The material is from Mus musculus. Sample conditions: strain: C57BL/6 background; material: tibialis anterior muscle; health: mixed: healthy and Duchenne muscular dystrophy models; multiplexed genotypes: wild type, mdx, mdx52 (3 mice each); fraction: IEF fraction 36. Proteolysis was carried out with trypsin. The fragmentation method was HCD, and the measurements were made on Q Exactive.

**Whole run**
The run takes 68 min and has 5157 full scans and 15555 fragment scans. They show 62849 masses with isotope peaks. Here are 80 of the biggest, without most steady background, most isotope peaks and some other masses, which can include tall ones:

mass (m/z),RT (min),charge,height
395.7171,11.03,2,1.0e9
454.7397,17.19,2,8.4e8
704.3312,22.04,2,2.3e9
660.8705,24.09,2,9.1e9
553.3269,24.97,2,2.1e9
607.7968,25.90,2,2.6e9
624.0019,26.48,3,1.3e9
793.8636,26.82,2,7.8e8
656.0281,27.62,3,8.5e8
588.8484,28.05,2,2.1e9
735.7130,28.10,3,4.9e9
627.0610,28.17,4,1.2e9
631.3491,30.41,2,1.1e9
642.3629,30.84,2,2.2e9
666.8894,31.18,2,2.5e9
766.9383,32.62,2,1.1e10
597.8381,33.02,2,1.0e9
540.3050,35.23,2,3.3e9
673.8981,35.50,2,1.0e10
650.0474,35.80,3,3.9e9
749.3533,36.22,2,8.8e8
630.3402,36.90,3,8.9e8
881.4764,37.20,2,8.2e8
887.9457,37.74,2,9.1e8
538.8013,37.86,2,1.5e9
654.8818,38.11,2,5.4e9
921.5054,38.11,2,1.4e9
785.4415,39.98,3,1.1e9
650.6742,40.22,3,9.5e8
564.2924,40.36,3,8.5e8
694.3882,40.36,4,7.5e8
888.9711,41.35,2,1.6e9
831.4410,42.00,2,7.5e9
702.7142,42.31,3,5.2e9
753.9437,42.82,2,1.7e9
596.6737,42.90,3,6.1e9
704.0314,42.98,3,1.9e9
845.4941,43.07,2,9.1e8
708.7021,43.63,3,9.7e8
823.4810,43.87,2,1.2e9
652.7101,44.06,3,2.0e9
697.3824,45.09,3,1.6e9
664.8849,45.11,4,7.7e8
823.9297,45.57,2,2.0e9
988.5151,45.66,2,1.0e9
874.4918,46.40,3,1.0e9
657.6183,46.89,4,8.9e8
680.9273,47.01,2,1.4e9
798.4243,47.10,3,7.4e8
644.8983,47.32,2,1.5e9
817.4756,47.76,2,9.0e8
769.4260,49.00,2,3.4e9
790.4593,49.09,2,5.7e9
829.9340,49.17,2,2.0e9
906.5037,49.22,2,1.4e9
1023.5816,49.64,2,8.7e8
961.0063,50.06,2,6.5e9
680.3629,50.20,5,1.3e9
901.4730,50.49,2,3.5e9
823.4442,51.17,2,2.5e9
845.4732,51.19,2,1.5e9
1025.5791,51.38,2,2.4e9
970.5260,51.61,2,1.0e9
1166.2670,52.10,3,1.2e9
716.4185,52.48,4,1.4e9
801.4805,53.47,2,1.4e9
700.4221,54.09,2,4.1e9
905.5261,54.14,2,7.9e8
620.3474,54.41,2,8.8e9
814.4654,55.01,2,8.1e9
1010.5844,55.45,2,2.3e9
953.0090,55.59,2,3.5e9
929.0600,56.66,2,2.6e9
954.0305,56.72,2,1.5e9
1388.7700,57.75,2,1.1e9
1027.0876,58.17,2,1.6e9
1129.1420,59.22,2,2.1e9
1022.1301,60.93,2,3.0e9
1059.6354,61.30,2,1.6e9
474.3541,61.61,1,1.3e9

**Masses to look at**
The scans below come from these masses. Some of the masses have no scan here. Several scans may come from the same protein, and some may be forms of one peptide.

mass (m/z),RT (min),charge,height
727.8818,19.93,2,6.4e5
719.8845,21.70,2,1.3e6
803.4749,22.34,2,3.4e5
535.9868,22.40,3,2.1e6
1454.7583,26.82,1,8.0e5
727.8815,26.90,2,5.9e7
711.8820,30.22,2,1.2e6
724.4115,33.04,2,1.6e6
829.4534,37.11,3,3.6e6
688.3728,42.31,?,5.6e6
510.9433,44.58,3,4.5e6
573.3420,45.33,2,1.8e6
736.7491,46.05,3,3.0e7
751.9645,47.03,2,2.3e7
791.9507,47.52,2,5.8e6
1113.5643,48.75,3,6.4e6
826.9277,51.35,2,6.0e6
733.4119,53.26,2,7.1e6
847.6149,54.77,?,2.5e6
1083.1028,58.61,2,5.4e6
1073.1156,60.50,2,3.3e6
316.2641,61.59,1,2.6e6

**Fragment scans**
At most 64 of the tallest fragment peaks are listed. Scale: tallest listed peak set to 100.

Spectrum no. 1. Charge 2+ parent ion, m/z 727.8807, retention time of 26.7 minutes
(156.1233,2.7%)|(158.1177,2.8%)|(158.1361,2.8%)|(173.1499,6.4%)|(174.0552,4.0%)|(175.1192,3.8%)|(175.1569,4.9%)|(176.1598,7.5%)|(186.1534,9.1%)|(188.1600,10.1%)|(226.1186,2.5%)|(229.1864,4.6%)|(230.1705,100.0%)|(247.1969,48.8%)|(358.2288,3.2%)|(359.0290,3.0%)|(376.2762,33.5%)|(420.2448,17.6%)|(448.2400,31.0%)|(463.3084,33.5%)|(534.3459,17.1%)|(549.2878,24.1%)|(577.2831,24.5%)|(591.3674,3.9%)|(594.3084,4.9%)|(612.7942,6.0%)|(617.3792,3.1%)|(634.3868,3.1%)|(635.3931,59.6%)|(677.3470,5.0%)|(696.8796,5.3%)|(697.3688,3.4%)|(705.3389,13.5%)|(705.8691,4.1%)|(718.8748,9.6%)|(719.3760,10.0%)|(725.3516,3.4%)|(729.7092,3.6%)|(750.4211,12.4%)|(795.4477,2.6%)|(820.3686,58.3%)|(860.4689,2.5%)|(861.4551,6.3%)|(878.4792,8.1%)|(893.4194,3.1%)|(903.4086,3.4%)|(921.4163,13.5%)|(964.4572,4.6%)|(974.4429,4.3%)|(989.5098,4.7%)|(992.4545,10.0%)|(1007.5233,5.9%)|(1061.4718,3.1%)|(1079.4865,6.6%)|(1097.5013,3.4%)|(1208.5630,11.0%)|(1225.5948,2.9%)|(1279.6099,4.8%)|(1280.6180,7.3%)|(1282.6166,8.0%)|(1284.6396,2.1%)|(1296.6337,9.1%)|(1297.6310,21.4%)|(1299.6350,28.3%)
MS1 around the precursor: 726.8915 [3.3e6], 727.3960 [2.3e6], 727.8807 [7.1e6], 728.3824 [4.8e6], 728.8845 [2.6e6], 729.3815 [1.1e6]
Suggested sequence: (tmt)-W(diox)EQDTASK(tmt)
Confidence in the match: 90%
Not ruled out: none close
Source protein: Smoothelin-like protein 2 (Smtnl2, Q8CI12)
Assigned peaks:
230.1705  intact tag
376.2762  y1
420.2448  a1
448.2400  b1
463.3084  y2
534.3459  y3
549.2878  a2
577.2831  b2
617.3792  y4-H2O
635.3931  y4
677.3470  a3
705.3389  b3
718.8748  prec-H2O++
719.3760  prec-H2O++ iso1
750.4211  y5
820.3686  b4
860.4689  y6-H2O
861.4551  y6-NH3
878.4792  y6
893.4194  a5
903.4086  b5-H2O
921.4163  b5
964.4572  a6
974.4429  b6-H2O
989.5098  y7-H2O
992.4545  b6
1007.5233  y7
1061.4718  b7-H2O
1079.4865  b7

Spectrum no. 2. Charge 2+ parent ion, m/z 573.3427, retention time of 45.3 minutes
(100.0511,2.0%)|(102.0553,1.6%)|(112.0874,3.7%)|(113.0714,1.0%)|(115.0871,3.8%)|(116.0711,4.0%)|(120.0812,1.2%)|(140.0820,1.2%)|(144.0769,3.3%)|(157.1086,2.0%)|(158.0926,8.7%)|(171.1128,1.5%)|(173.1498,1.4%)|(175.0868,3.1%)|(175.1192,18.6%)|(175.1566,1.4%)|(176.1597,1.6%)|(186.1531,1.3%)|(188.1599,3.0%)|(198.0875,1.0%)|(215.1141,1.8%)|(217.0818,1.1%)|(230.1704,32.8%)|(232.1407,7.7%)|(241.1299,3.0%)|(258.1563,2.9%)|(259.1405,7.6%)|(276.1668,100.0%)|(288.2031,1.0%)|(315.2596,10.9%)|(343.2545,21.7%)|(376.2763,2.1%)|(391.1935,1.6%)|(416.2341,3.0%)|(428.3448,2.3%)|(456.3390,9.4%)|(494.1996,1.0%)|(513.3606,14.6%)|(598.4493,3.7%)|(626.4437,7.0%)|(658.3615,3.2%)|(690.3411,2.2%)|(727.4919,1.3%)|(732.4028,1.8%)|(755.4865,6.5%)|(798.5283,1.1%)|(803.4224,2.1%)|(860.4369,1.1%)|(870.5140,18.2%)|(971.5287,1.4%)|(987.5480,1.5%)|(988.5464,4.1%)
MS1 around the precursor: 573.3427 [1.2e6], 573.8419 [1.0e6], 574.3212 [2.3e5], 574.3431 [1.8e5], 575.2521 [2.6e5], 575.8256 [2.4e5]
Suggested sequence: unassigned

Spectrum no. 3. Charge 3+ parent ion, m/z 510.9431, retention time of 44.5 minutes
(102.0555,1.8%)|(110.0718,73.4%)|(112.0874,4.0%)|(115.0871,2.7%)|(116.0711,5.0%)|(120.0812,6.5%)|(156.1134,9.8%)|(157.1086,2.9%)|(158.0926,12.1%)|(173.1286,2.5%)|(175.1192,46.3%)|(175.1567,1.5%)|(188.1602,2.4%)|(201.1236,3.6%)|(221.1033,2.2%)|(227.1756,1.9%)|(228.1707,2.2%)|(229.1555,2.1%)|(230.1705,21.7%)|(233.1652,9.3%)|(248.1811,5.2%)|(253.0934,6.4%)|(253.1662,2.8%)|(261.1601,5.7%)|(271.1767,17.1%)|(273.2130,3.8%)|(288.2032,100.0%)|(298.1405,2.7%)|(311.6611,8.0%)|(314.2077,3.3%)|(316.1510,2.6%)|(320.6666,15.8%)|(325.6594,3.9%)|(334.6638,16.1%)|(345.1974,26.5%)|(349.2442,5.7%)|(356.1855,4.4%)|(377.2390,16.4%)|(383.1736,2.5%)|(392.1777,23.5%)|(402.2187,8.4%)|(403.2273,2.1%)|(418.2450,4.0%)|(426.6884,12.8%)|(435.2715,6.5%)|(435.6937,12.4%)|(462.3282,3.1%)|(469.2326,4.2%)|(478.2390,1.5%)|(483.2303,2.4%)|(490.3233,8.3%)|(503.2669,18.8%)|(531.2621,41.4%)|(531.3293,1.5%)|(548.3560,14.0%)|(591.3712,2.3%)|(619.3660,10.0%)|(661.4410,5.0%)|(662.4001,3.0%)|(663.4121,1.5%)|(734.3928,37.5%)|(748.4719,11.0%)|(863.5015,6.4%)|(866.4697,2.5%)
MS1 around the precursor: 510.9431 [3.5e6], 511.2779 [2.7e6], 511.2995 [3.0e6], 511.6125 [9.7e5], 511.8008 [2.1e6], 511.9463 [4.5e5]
Suggested sequence: (tmt)-N(deam)GEHDSILFIR
Confidence in the match: 99%
Not ruled out: none close
Source protein: Myosin-binding protein H-like (Mybphl, Q5FW53)
Assigned peaks:
102.0555  imm. E
110.0718  imm. H
112.0874  imm. R-NH3
120.0812  imm. F
157.1086  y1-H2O
158.0926  y1-NH3
173.1286  internal SI-CO
175.1192  y1
201.1236  internal SI
227.1756  internal IL
230.1705  intact tag
233.1652  internal LF-CO
253.0934  internal HD
261.1601  internal LF
271.1767  y2-NH3
288.2032  y2
298.1405  internal DSI-H2O
314.2077  internal SIL
316.1510  internal DSI
325.6594  b4-H2O++
334.6638  b4++
345.1974  b1
383.1736  b5-H2O++
392.1777  b5++
402.2187  b2
418.2450  y3-NH3
426.6884  b6-H2O++
435.2715  y3
435.6937  b6++
483.2303  b7-H2O++
503.2669  a3
531.2621  b3
531.3293  y4-NH3
548.3560  y4
661.4410  y5
748.4719  y6
863.5015  y7

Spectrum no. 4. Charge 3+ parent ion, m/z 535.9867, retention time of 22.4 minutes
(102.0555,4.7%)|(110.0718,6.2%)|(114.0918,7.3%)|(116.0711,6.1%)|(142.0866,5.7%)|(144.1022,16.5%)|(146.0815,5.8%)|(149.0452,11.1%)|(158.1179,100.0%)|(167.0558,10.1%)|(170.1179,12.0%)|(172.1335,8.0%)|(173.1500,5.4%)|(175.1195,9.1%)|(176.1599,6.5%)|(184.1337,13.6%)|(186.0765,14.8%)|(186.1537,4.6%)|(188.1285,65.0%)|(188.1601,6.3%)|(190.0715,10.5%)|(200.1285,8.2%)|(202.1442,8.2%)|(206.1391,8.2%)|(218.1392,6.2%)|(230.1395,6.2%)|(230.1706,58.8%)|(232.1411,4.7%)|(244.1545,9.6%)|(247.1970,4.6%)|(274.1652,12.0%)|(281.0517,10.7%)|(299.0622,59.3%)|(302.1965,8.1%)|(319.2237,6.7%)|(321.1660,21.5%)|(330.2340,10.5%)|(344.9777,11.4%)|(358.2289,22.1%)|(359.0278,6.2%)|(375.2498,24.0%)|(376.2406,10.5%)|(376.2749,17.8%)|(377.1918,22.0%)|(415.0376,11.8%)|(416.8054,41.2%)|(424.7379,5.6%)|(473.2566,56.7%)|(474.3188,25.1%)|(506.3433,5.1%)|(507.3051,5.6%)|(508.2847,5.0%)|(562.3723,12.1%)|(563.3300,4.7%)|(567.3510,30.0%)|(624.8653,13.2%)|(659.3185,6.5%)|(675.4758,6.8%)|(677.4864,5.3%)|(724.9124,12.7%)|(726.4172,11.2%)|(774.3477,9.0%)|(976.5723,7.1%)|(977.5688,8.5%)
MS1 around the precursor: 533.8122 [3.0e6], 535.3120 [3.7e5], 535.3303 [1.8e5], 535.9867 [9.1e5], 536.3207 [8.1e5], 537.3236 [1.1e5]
Suggested sequence: (tmt)-QN(deam)ADDVK(tmt)K(tmt)
Confidence in the match: 98%
Not ruled out: none close
Source protein: Laminin subunit beta-1 (Lamb1, P02469)
Assigned peaks:
230.1706  intact tag
330.2340  a1
358.2289  b1
376.2749  y1
416.8054  y3++
473.2566  b2
474.3188  y4++
567.3510  y6++
624.8653  y7++
659.3185  b4
774.3477  b5

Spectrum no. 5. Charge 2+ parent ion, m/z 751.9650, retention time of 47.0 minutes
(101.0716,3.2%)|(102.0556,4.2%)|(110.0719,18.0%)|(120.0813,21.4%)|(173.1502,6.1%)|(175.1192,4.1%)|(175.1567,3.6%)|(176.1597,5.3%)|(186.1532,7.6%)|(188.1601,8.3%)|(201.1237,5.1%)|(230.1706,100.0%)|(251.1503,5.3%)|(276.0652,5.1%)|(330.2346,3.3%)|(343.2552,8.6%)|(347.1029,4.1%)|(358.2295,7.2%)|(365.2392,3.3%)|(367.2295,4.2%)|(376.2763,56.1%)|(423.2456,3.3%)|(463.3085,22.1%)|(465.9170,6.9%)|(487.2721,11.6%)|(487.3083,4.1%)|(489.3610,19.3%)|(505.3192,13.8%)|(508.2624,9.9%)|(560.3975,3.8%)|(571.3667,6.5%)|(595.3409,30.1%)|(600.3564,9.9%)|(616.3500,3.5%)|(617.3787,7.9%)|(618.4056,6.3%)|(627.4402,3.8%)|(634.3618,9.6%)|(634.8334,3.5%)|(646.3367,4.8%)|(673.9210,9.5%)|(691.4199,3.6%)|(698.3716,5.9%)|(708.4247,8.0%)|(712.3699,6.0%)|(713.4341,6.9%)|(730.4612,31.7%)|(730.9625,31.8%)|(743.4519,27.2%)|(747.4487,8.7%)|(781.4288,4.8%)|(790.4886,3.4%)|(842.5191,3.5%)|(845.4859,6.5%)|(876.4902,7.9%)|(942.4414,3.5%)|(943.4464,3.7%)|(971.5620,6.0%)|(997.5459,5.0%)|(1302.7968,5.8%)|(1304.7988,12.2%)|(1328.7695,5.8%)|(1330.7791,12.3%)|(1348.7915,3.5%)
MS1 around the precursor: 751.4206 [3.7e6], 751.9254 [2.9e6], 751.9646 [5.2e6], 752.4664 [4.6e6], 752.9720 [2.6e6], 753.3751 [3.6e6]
Suggested sequence: (tmt)-QEIIVLDSK(tmt)
Confidence in the match: 99%
Not ruled out: none close
Source protein: FH1/FH2 domain-containing protein 3 (Fhod3, Q76LL6)
Assigned peaks:
101.0716  imm. Q
102.0556  imm. E
230.1706  intact tag
330.2346  a1
358.2295  b1
376.2763  y1
463.3085  y2
487.2721  b2
600.3564  b3
691.4199  y4
713.4341  b4
743.4519  prec-NH3++
790.4886  y5

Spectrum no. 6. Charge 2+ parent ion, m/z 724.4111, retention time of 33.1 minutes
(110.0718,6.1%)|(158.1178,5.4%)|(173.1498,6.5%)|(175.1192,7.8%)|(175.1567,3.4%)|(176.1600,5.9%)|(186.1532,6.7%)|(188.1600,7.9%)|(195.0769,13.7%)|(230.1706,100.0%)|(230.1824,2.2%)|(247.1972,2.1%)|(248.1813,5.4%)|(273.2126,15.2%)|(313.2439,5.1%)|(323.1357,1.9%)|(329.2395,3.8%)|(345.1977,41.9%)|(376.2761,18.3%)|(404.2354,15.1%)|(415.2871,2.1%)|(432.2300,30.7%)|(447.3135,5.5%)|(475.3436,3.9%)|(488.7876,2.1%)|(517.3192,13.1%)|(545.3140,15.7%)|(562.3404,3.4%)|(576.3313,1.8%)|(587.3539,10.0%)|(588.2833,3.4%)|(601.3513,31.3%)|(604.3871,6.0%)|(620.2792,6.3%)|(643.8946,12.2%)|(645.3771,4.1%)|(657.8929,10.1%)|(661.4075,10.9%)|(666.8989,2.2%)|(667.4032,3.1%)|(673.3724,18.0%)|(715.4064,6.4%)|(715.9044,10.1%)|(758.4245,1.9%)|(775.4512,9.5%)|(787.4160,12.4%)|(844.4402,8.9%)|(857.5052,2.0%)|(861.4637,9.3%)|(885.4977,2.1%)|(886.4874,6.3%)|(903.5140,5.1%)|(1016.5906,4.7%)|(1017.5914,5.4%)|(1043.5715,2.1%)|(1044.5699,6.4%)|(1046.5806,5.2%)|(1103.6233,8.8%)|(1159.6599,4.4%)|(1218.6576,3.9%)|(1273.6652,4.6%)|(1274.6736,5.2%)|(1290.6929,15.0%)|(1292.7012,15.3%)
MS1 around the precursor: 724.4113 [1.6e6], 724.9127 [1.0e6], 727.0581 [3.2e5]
Suggested sequence: (tmt)-DSLQNGK(tmt)LD
Confidence in the match: 99%
Not ruled out: none close
Source protein: TLC domain-containing protein 4 (Tlcd4, Q8CGF5)
Assigned peaks:
230.1706  intact tag
345.1977  b1
404.2354  a2
415.2871  internal GK(tmt)
432.2300  b2
517.3192  a3
545.3140  b3
601.3513  b7++
604.3871  y3
645.3771  a4
657.8929  b8++
661.4075  y4
673.3724  b4
715.4064  prec-H2O++
715.9044  prec-NH3++
758.4245  y5-NH3
775.4512  y5
787.4160  b5
844.4402  b6
885.4977  y6-H2O
886.4874  y6-NH3
903.5140  y6
1016.5906  y7
1017.5914  y7 iso1
1103.6233  y8

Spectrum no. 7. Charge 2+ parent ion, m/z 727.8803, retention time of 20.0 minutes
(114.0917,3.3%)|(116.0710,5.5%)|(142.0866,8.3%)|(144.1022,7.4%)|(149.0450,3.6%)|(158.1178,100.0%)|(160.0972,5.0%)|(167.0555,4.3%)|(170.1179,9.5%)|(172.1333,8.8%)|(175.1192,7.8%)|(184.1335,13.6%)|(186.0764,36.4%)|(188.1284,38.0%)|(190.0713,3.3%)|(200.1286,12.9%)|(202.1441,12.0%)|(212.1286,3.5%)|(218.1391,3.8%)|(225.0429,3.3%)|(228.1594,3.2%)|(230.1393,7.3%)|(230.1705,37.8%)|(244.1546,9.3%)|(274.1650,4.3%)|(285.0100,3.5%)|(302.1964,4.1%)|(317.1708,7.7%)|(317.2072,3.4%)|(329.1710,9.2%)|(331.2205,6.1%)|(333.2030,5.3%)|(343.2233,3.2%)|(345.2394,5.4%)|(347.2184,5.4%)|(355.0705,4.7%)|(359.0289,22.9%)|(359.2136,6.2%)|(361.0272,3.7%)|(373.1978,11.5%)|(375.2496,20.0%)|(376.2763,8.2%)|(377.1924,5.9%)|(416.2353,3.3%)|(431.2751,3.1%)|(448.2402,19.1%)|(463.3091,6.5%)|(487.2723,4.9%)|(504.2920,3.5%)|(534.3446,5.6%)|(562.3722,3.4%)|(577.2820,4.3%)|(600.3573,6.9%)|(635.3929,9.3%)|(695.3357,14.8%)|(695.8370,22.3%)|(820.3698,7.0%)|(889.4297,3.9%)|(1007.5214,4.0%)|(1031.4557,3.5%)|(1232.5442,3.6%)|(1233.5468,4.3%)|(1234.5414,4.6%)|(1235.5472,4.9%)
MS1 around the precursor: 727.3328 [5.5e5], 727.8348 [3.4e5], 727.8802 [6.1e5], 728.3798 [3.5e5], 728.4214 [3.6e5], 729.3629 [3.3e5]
Suggested sequence: (tmt)-W(diox)EQDTASK(tmt)
Confidence in the match: 40%
Not ruled out: none close
Source protein: Smoothelin-like protein 2 (Smtnl2, Q8CI12), if the peptide is right
Assigned peaks:
230.1705  intact tag
376.2763  y1
448.2402  b1
463.3091  y2
534.3446  y3
577.2820  b2
635.3929  y4
820.3698  b4
1007.5214  y7

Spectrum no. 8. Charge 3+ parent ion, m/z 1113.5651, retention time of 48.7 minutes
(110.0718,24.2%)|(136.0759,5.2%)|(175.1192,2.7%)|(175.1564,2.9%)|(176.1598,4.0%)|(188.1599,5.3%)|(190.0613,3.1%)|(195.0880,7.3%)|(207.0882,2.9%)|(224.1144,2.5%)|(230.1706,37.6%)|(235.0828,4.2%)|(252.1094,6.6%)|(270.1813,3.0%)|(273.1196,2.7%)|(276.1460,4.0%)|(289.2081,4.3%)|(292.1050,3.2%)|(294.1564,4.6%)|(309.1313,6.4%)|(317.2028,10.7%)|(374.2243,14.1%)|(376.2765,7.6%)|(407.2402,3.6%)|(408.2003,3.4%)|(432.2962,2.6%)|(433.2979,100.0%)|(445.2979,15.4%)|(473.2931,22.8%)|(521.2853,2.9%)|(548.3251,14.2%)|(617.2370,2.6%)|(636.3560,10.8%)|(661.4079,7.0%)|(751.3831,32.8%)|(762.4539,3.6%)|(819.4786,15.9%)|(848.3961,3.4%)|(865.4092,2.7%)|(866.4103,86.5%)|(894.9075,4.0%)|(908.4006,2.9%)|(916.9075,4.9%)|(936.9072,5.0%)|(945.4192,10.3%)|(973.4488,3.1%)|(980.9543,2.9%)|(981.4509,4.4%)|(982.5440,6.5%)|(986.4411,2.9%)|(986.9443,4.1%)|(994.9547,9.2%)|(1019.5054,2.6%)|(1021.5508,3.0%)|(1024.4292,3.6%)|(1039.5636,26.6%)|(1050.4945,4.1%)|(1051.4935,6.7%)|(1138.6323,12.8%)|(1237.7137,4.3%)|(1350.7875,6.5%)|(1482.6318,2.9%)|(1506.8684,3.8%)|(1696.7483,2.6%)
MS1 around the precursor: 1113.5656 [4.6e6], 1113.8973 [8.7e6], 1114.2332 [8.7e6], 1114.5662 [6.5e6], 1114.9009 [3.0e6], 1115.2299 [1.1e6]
Suggested sequence: (tmt)-SGVYDDPSC(cam)TGNVNHGVLVVGYGTLDGK(tmt)
Confidence in the match: 99%
Not ruled out: none close
Source protein: Cathepsin S (Ctss, O70370)
Assigned peaks:
110.0718  imm. H
136.0759  imm. Y
195.0880  internal HG
224.1144  internal NH-CO
230.1706  intact tag
252.1094  internal NH
270.1813  internal GVL
273.1196  internal TGN
289.2081  a1
294.1564  internal HGV
309.1313  internal NHG
317.2028  b1
374.2243  b2
376.2765  y1
407.2402  internal HGVL
408.2003  internal VNHG
433.2979  y2
445.2979  a3
473.2931  b3
548.3251  y3
617.2370  internal PSC(cam)TGN
636.3560  b4
661.4079  y4
751.3831  b5
762.4539  y5
819.4786  y6
848.3961  b6-H2O
866.4103  b6
908.4006  b15-NH3++
916.9075  b15++
936.9072  b16-NH3++
945.4192  b16++
982.5440  y7
986.4411  b17-NH3++
986.9443  b17-NH3++ iso1
994.9547  b17++
1021.5508  y8-H2O
1039.5636  y8
1050.4945  b8
1051.4935  b18++
1138.6323  y9
1350.7875  y11
1482.6318  b12
1506.8684  y13

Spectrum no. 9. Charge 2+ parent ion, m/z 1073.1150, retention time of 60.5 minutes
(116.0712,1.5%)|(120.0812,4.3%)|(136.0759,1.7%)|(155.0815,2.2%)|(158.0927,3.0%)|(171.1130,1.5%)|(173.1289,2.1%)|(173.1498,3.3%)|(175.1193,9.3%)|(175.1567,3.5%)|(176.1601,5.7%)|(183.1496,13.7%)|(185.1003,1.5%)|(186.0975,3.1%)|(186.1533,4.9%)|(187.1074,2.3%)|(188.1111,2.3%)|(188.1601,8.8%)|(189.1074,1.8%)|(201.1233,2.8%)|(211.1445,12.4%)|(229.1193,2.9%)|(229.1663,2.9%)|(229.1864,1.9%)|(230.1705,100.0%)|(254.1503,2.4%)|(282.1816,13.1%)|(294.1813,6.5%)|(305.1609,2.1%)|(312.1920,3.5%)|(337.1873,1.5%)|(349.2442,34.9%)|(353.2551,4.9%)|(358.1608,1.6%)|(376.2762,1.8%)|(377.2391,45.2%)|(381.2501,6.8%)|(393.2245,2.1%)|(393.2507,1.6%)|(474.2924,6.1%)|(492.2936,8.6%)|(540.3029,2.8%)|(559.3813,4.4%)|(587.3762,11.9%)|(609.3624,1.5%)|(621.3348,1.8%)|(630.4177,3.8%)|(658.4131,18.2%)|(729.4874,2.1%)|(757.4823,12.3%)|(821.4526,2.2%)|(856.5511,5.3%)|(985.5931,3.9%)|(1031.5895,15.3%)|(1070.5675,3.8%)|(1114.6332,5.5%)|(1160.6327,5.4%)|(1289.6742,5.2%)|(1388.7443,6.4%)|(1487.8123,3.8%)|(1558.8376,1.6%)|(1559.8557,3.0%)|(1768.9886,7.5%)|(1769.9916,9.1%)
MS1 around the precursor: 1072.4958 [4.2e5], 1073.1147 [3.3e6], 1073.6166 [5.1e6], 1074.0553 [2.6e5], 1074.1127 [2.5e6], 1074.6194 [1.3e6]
Suggested sequence: (tmt)-FPLAVVEEPITVEVAFR
Confidence in the match: 99%
Not ruled out: none close
Source protein: Trafficking protein particle complex 8 (Trappc8, A0A286YCX6)
Assigned peaks:
120.0812  imm. F
158.0927  y1-NH3
171.1130  internal AV
173.1289  internal TV-CO
175.1193  y1
183.1496  internal PL-CO
201.1233  internal TV
211.1445  internal PL
229.1193  internal VE
230.1705  intact tag
282.1816  internal PLA
294.1813  internal PIT-H2O
305.1609  y2-NH3
312.1920  internal PIT
349.2442  a1
358.1608  internal VEE
377.2391  b1
381.2501  internal PLAV
393.2245  y3
474.2924  b2
492.2936  y4
540.3029  internal PITVE
559.3813  a3
587.3762  b3
609.3624  internal PLAVVE
621.3348  y5
630.4177  a4
658.4131  b4
729.4874  a5
757.4823  b5
821.4526  y7
856.5511  b6
985.5931  b7
1031.5895  y9
1114.6332  b8
1160.6327  y10
1289.6742  y11
1388.7443  y12
1487.8123  y13
1558.8376  y14
1768.9886  y16
1769.9916  y16 iso1

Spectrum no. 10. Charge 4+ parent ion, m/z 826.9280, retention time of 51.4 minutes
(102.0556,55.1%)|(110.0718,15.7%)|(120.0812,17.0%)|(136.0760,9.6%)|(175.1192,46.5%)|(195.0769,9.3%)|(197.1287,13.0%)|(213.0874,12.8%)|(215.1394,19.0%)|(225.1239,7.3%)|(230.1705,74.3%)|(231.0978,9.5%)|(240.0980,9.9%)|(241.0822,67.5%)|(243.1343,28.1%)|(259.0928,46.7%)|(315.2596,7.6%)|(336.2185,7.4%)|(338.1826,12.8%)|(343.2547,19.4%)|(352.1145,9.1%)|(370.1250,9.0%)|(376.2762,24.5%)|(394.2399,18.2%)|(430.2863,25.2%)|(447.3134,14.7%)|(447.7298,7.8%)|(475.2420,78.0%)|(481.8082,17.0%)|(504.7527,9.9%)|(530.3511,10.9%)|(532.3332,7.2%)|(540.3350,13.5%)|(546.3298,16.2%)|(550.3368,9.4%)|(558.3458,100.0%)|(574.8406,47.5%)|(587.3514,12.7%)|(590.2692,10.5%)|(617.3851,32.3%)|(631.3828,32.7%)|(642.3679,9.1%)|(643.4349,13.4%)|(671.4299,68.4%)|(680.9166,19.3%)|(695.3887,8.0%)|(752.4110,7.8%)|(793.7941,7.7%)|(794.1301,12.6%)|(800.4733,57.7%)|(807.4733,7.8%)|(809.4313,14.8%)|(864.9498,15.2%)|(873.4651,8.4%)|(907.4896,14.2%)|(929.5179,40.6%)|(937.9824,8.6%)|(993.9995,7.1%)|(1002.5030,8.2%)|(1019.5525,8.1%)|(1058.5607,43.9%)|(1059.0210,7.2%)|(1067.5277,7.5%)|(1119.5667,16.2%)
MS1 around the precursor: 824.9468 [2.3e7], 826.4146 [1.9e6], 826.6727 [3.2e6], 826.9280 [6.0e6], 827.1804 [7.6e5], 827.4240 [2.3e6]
Suggested sequence: (tmt)-LSQLEEELEEEQNNSELLK(tmt)DHYR isolated at M+1
Confidence in the match: 99%
Not ruled out: none close
Source protein: Myosin-14 (Myh14, Q6URW6)
Assigned peaks:
102.0556  imm. E
110.0718  imm. H
136.0760  imm. Y
175.1192  y1
215.1394  internal LE-CO
225.1239  internal LE-H2O
230.1705  intact tag
231.0978  internal EE-CO
241.0822  internal EE-H2O
243.1343  internal LE
259.0928  internal EE
315.2596  a1
338.1826  y2
343.2547  b1
430.2863  b2
475.2420  y3
530.3511  a3
540.3350  b3-H2O
558.3458  b3
587.3514  y7++
590.2692  y4
643.4349  a4
671.4299  b4
695.3887  y9++
752.4110  y10++
800.4733  b5
809.4313  y11++
864.9498  y12-NH3++
873.4651  y12++
929.5179  b6
937.9824  y13++
993.9995  y14-NH3++
1002.5030  y14++
1058.5607  b7

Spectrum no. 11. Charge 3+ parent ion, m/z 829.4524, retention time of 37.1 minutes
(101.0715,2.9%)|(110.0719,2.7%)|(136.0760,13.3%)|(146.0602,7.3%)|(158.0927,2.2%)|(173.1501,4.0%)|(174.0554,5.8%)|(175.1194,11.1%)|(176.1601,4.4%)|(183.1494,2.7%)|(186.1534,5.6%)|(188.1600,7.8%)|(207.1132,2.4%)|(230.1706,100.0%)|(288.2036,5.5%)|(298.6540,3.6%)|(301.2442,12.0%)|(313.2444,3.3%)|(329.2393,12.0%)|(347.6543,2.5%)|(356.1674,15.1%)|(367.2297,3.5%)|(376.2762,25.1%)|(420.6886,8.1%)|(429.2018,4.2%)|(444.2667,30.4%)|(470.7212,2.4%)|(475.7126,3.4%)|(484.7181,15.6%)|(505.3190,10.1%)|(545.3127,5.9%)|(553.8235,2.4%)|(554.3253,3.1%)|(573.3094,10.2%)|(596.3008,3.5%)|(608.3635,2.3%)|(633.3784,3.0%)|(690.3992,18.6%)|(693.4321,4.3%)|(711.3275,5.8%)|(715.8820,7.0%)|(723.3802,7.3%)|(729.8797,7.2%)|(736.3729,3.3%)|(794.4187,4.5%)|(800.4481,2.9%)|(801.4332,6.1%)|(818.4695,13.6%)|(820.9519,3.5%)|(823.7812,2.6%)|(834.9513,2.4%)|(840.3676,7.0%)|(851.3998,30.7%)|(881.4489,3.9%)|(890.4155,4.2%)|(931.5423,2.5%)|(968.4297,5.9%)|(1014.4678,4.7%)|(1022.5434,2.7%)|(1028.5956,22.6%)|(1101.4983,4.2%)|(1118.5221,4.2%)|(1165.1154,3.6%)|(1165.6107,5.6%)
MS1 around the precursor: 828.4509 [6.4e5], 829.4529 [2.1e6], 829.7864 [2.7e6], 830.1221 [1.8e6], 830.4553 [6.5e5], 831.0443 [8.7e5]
Suggested sequence: (tmt)-VDEYDYSK(tmt)PIQGQQ(deam)K(tmt)
Confidence in the match: 98%
Not ruled out: none close
Source protein: Succinate dehydrogenase [ubiquinone] flavoprotein subunit, mitochondrial (Sdha, Q8K2B3)
Assigned peaks:
101.0715  imm. Q
136.0760  imm. Y
230.1706  intact tag
301.2442  a1
329.2393  b1
376.2762  y1
444.2667  b2
505.3190  y2
545.3127  a3
573.3094  b3
608.3635  internal YSK(tmt)
633.3784  y3
690.3992  y4
693.4321  y8++
729.8797  b8++
736.3729  b4
801.4332  y5-NH3
823.7812  prec-NH3+++
834.9513  b10++
851.3998  b5
931.5423  y6
1014.4678  b6
1028.5956  y7
1101.4983  b7

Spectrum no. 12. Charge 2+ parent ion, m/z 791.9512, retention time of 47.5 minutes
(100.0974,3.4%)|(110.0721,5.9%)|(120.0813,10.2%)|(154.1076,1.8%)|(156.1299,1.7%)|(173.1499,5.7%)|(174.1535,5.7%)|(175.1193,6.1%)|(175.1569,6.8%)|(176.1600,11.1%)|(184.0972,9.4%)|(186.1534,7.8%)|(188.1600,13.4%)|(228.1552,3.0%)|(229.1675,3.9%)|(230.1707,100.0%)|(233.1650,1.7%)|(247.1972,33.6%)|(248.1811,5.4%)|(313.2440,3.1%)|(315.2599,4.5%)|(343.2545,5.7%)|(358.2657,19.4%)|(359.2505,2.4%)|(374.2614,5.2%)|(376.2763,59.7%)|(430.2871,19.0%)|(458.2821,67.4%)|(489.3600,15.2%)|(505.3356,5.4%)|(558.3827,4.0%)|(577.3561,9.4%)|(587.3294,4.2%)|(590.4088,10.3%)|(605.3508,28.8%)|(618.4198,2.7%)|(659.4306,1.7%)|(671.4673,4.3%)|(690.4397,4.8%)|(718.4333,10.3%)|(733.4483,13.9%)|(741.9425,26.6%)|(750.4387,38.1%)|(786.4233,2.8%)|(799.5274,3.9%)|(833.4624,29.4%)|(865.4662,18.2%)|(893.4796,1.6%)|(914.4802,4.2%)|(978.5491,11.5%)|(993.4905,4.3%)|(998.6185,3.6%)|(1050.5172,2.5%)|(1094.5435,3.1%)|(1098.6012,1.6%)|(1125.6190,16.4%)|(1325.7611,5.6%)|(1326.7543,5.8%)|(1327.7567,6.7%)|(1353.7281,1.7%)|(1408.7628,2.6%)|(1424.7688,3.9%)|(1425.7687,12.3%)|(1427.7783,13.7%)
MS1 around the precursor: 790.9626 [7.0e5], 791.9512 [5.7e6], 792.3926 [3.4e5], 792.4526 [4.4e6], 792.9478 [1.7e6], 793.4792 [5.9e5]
Suggested sequence: (tmt)-K(succ)FIDC(cam)TLK(tmt)
Confidence in the match: 90%
Not ruled out: none close
Source protein: Kelch-like protein 41 (Klhl41, A2AUC9)
Assigned peaks:
120.0813  imm. F
230.1707  intact tag
358.2657  y1-H2O
359.2505  y1-NH3
376.2763  y1
430.2871  a1
458.2821  b1
489.3600  y2
577.3561  a2
590.4088  y3
605.3508  b2
690.4397  a3
718.4333  b3
750.4387  y4
833.4624  b4
865.4662  y5
978.5491  y6
993.4905  b5
1094.5435  b6
1125.6190  y7

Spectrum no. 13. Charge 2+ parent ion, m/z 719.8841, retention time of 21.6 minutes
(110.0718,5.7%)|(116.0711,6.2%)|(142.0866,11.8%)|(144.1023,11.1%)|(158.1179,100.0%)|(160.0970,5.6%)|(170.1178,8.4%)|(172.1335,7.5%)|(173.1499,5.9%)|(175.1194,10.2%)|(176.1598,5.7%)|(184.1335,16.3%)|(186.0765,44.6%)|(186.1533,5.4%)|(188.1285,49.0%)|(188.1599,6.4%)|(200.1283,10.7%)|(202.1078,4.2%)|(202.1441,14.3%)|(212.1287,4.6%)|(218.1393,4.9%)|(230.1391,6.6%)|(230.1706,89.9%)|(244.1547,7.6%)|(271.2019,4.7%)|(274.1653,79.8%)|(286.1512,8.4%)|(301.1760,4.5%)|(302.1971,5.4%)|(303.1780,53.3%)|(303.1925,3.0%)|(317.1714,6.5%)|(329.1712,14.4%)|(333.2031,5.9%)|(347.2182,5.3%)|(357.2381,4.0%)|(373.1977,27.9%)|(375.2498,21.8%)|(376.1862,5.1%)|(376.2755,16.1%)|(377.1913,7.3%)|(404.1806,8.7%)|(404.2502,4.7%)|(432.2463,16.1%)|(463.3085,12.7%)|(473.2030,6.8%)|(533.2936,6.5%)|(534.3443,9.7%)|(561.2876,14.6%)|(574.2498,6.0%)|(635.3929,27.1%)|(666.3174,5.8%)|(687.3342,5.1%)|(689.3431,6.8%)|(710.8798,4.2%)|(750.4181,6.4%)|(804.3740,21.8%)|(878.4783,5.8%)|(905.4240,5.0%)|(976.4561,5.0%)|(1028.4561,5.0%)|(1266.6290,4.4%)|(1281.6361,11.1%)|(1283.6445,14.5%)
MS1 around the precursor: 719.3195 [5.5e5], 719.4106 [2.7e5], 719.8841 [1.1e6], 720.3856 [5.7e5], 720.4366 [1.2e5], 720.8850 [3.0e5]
Relative to scan 1, this peptide measures about 15.99 Da lighter. Shared peaks include that scan's y1, y2, y3, y4, y5 and y6. Shifted by that mass: that scan's b1 to 432.2463, b2 to 561.2876, b3 to 689.3431, b4 to 804.3740, b5 to 905.4240.
Suggested sequence: (tmt)-W(ox)EQDTASK(tmt)
Confidence in the match: 90%
Not ruled out: none close
Source protein: Smoothelin-like protein 2 (Smtnl2, Q8CI12)
Assigned peaks:
230.1706  intact tag
376.2755  y1
404.2502  a1
432.2463  b1
463.3085  y2
533.2936  a2
534.3443  y3
561.2876  b2
635.3929  y4
689.3431  b3
710.8798  prec-H2O++
750.4181  y5
804.3740  b4
878.4783  y6
905.4240  b5
976.4561  b6

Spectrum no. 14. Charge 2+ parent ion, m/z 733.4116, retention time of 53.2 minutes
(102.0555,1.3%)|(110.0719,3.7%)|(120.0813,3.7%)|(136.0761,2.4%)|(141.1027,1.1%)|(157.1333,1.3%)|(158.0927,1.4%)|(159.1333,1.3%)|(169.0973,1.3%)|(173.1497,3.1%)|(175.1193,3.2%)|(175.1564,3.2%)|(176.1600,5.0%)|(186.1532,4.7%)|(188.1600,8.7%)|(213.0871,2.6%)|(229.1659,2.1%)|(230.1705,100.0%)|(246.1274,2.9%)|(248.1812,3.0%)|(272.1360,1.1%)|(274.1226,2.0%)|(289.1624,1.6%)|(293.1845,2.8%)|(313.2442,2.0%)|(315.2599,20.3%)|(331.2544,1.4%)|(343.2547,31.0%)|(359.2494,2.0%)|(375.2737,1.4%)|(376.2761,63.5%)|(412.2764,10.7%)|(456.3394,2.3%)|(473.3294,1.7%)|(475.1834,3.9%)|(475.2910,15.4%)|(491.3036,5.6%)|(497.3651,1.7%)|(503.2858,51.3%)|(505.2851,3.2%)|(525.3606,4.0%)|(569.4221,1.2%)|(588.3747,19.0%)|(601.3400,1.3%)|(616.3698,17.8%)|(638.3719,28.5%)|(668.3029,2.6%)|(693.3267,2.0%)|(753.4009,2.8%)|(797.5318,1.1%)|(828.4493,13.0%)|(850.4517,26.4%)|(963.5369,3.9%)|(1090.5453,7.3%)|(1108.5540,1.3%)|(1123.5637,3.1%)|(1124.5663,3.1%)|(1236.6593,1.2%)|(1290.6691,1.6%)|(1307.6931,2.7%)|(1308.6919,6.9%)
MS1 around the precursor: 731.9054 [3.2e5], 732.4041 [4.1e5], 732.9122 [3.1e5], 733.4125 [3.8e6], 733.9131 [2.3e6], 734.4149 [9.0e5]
Suggested sequence: (tmt)-LC(cam)LPDFDK(tmt)
Confidence in the match: 99%
Not ruled out: none close
Source protein: Branched-chain-amino-acid aminotransferase, mitochondrial (Bcat2, O35855)
Assigned peaks:
120.0813  imm. F
213.0871  internal PD
230.1705  intact tag
246.1274  internal C(cam)L-CO
274.1226  internal C(cam)L
315.2599  a1
343.2547  b1
359.2494  y1-NH3
376.2761  y1
475.1834  internal PDFD
475.2910  a2
491.3036  y2
503.2858  b2
588.3747  a3
616.3698  b3
638.3719  y3
753.4009  y4
828.4493  b5
850.4517  y5
963.5369  y6
1090.5453  b7
1123.5637  y7
1124.5663  y7 iso1

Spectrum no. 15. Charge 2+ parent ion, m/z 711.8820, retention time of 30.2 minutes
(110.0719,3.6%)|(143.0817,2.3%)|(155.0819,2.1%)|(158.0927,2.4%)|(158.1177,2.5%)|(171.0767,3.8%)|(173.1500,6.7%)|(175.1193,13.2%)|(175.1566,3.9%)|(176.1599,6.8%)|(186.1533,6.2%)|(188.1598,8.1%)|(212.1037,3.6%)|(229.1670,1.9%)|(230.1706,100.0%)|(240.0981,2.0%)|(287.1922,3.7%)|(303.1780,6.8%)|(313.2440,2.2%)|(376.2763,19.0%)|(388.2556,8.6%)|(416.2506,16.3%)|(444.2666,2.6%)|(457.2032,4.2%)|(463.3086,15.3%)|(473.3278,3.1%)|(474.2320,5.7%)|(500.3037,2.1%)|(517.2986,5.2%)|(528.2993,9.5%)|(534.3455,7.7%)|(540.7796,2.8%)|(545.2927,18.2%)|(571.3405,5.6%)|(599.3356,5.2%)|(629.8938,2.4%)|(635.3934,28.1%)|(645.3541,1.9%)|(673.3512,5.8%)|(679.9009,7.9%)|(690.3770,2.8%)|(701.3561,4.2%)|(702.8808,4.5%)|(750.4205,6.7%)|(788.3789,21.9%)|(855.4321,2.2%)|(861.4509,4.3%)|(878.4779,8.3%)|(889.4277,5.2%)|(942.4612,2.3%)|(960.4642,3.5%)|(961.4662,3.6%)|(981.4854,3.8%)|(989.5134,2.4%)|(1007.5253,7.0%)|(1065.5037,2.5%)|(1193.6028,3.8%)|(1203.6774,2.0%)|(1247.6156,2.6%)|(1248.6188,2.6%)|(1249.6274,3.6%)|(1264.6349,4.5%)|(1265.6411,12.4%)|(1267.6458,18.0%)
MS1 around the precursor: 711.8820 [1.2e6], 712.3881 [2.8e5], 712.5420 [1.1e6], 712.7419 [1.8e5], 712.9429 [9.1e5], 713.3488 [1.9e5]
Relative to scan 13, the neutral mass is about 16.00 Da lighter. Shared peaks include that scan's y1, y2, y3, y4, y5 and y6. Shifted by that mass: that scan's b1 to 416.2506, b2 to 545.2927, b3 to 673.3512, b4 to 788.3789, b5 to 889.4277.
Suggested sequence: (tmt)-WEQDTASK(tmt)
Confidence in the match: 90%
Not ruled out: none close
Source protein: Smoothelin-like protein 2 (Smtnl2, Q8CI12)
Assigned peaks:
230.1706  intact tag
376.2763  y1
388.2556  a1
416.2506  b1
463.3086  y2
517.2986  a2
534.3455  y3
545.2927  b2
635.3934  y4
645.3541  a3
673.3512  b3
702.8808  prec-H2O++
750.4205  y5
788.3789  b4
861.4509  y6-NH3
878.4779  y6
889.4277  b5
942.4612  b6-H2O
960.4642  b6
961.4662  b6 iso1
989.5134  y7-H2O
1007.5253  y7

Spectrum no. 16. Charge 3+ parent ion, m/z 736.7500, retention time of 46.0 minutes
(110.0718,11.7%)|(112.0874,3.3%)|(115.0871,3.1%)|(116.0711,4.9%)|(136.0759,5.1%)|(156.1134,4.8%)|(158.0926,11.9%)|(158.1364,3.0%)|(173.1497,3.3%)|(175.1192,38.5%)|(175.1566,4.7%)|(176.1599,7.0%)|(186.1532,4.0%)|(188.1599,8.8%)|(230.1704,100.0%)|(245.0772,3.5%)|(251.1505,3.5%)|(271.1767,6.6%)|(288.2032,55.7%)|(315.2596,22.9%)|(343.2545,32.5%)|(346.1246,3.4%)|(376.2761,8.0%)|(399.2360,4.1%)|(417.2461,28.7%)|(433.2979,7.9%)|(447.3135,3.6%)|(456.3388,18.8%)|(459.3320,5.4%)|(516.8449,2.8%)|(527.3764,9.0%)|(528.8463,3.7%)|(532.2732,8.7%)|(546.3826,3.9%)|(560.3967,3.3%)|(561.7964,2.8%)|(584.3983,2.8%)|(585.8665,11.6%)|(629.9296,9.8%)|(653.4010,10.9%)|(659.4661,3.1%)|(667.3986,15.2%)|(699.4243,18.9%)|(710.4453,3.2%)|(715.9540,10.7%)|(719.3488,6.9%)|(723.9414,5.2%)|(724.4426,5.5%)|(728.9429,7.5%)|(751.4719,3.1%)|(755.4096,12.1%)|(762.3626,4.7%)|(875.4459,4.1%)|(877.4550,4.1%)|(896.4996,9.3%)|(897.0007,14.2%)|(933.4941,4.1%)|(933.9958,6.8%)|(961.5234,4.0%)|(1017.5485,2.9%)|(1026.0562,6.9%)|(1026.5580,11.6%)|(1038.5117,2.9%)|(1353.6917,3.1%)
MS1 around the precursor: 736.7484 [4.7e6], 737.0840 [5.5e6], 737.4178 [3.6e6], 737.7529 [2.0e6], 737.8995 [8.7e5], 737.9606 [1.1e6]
Suggested sequence: (tmt)-ILAGDK(tmt)NYITEDELR
Confidence in the match: 99%
Not ruled out: none close
Source protein: Alpha-actinin-1 (Actn1, Q7TPR4)
Assigned peaks:
112.0874  imm. R-NH3
136.0759  imm. Y
158.0926  y1-NH3
175.1192  y1
230.1704  intact tag
245.0772  internal ED
271.1767  y2-NH3
288.2032  y2
315.2596  a1
343.2545  b1
346.1246  internal TED
399.2360  y3-H2O
417.2461  y3
456.3388  b2
527.3764  b3
528.8463  b6++
532.2732  y4
584.3983  b4
585.8665  b7++
667.3986  b8++
699.4243  b5
723.9414  b9++
724.4426  b9++ iso1
755.4096  y10++
762.3626  y6
875.4459  y7
896.4996  b12++
897.0007  b12++ iso1
933.4941  y14++
933.9958  y14++ iso1
1038.5117  y8

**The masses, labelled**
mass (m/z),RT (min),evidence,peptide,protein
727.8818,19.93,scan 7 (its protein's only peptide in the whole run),(tmt)-W(diox)EQDTASK(tmt) (only a guess),"Smtnl2, if the peptide is right (rests on one peptide)"
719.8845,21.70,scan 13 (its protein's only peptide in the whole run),(tmt)-W(ox)EQDTASK(tmt),Smtnl2 (rests on one peptide)
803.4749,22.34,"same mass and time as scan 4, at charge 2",(tmt)-QN(deam)ADDVK(tmt)K(tmt),Lamb1
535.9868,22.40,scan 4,(tmt)-QN(deam)ADDVK(tmt)K(tmt),Lamb1
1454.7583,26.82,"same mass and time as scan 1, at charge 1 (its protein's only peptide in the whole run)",(tmt)-W(diox)EQDTASK(tmt),Smtnl2 (rests on one peptide)
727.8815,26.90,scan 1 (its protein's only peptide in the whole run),(tmt)-W(diox)EQDTASK(tmt),Smtnl2 (rests on one peptide)
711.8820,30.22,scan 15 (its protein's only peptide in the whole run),(tmt)-WEQDTASK(tmt),Smtnl2 (rests on one peptide)
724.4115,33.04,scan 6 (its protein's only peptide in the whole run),(tmt)-DSLQNGK(tmt)LD,Tlcd4 (rests on one peptide)
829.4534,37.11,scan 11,(tmt)-VDEYDYSK(tmt)PIQGQQ(deam)K(tmt),Sdha
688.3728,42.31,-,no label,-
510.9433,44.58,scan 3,(tmt)-N(deam)GEHDSILFIR,Mybphl
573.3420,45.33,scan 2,no label,-
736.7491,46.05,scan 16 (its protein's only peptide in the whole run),(tmt)-ILAGDK(tmt)NYITEDELR,Actn1 (rests on one peptide)
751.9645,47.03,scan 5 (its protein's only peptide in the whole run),(tmt)-QEIIVLDSK(tmt),Fhod3 (rests on one peptide)
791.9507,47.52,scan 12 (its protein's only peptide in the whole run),(tmt)-K(succ)FIDC(cam)TLK(tmt),Klhl41 (rests on one peptide)
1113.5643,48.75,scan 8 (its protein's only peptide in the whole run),(tmt)-SGVYDDPSC(cam)TGNVNHGVLVVGYGTLDGK(tmt),Ctss (rests on one peptide)
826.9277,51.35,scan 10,(tmt)-LSQLEEELEEEQNNSELLK(tmt)DHYR isolated at M+1,Myh14
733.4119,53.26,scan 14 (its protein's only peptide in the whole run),(tmt)-LC(cam)LPDFDK(tmt),Bcat2 (rests on one peptide)
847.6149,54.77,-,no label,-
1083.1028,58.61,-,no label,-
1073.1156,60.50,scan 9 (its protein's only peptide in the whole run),(tmt)-FPLAVVEEPITVEVAFR,Trappc8 (rests on one peptide)
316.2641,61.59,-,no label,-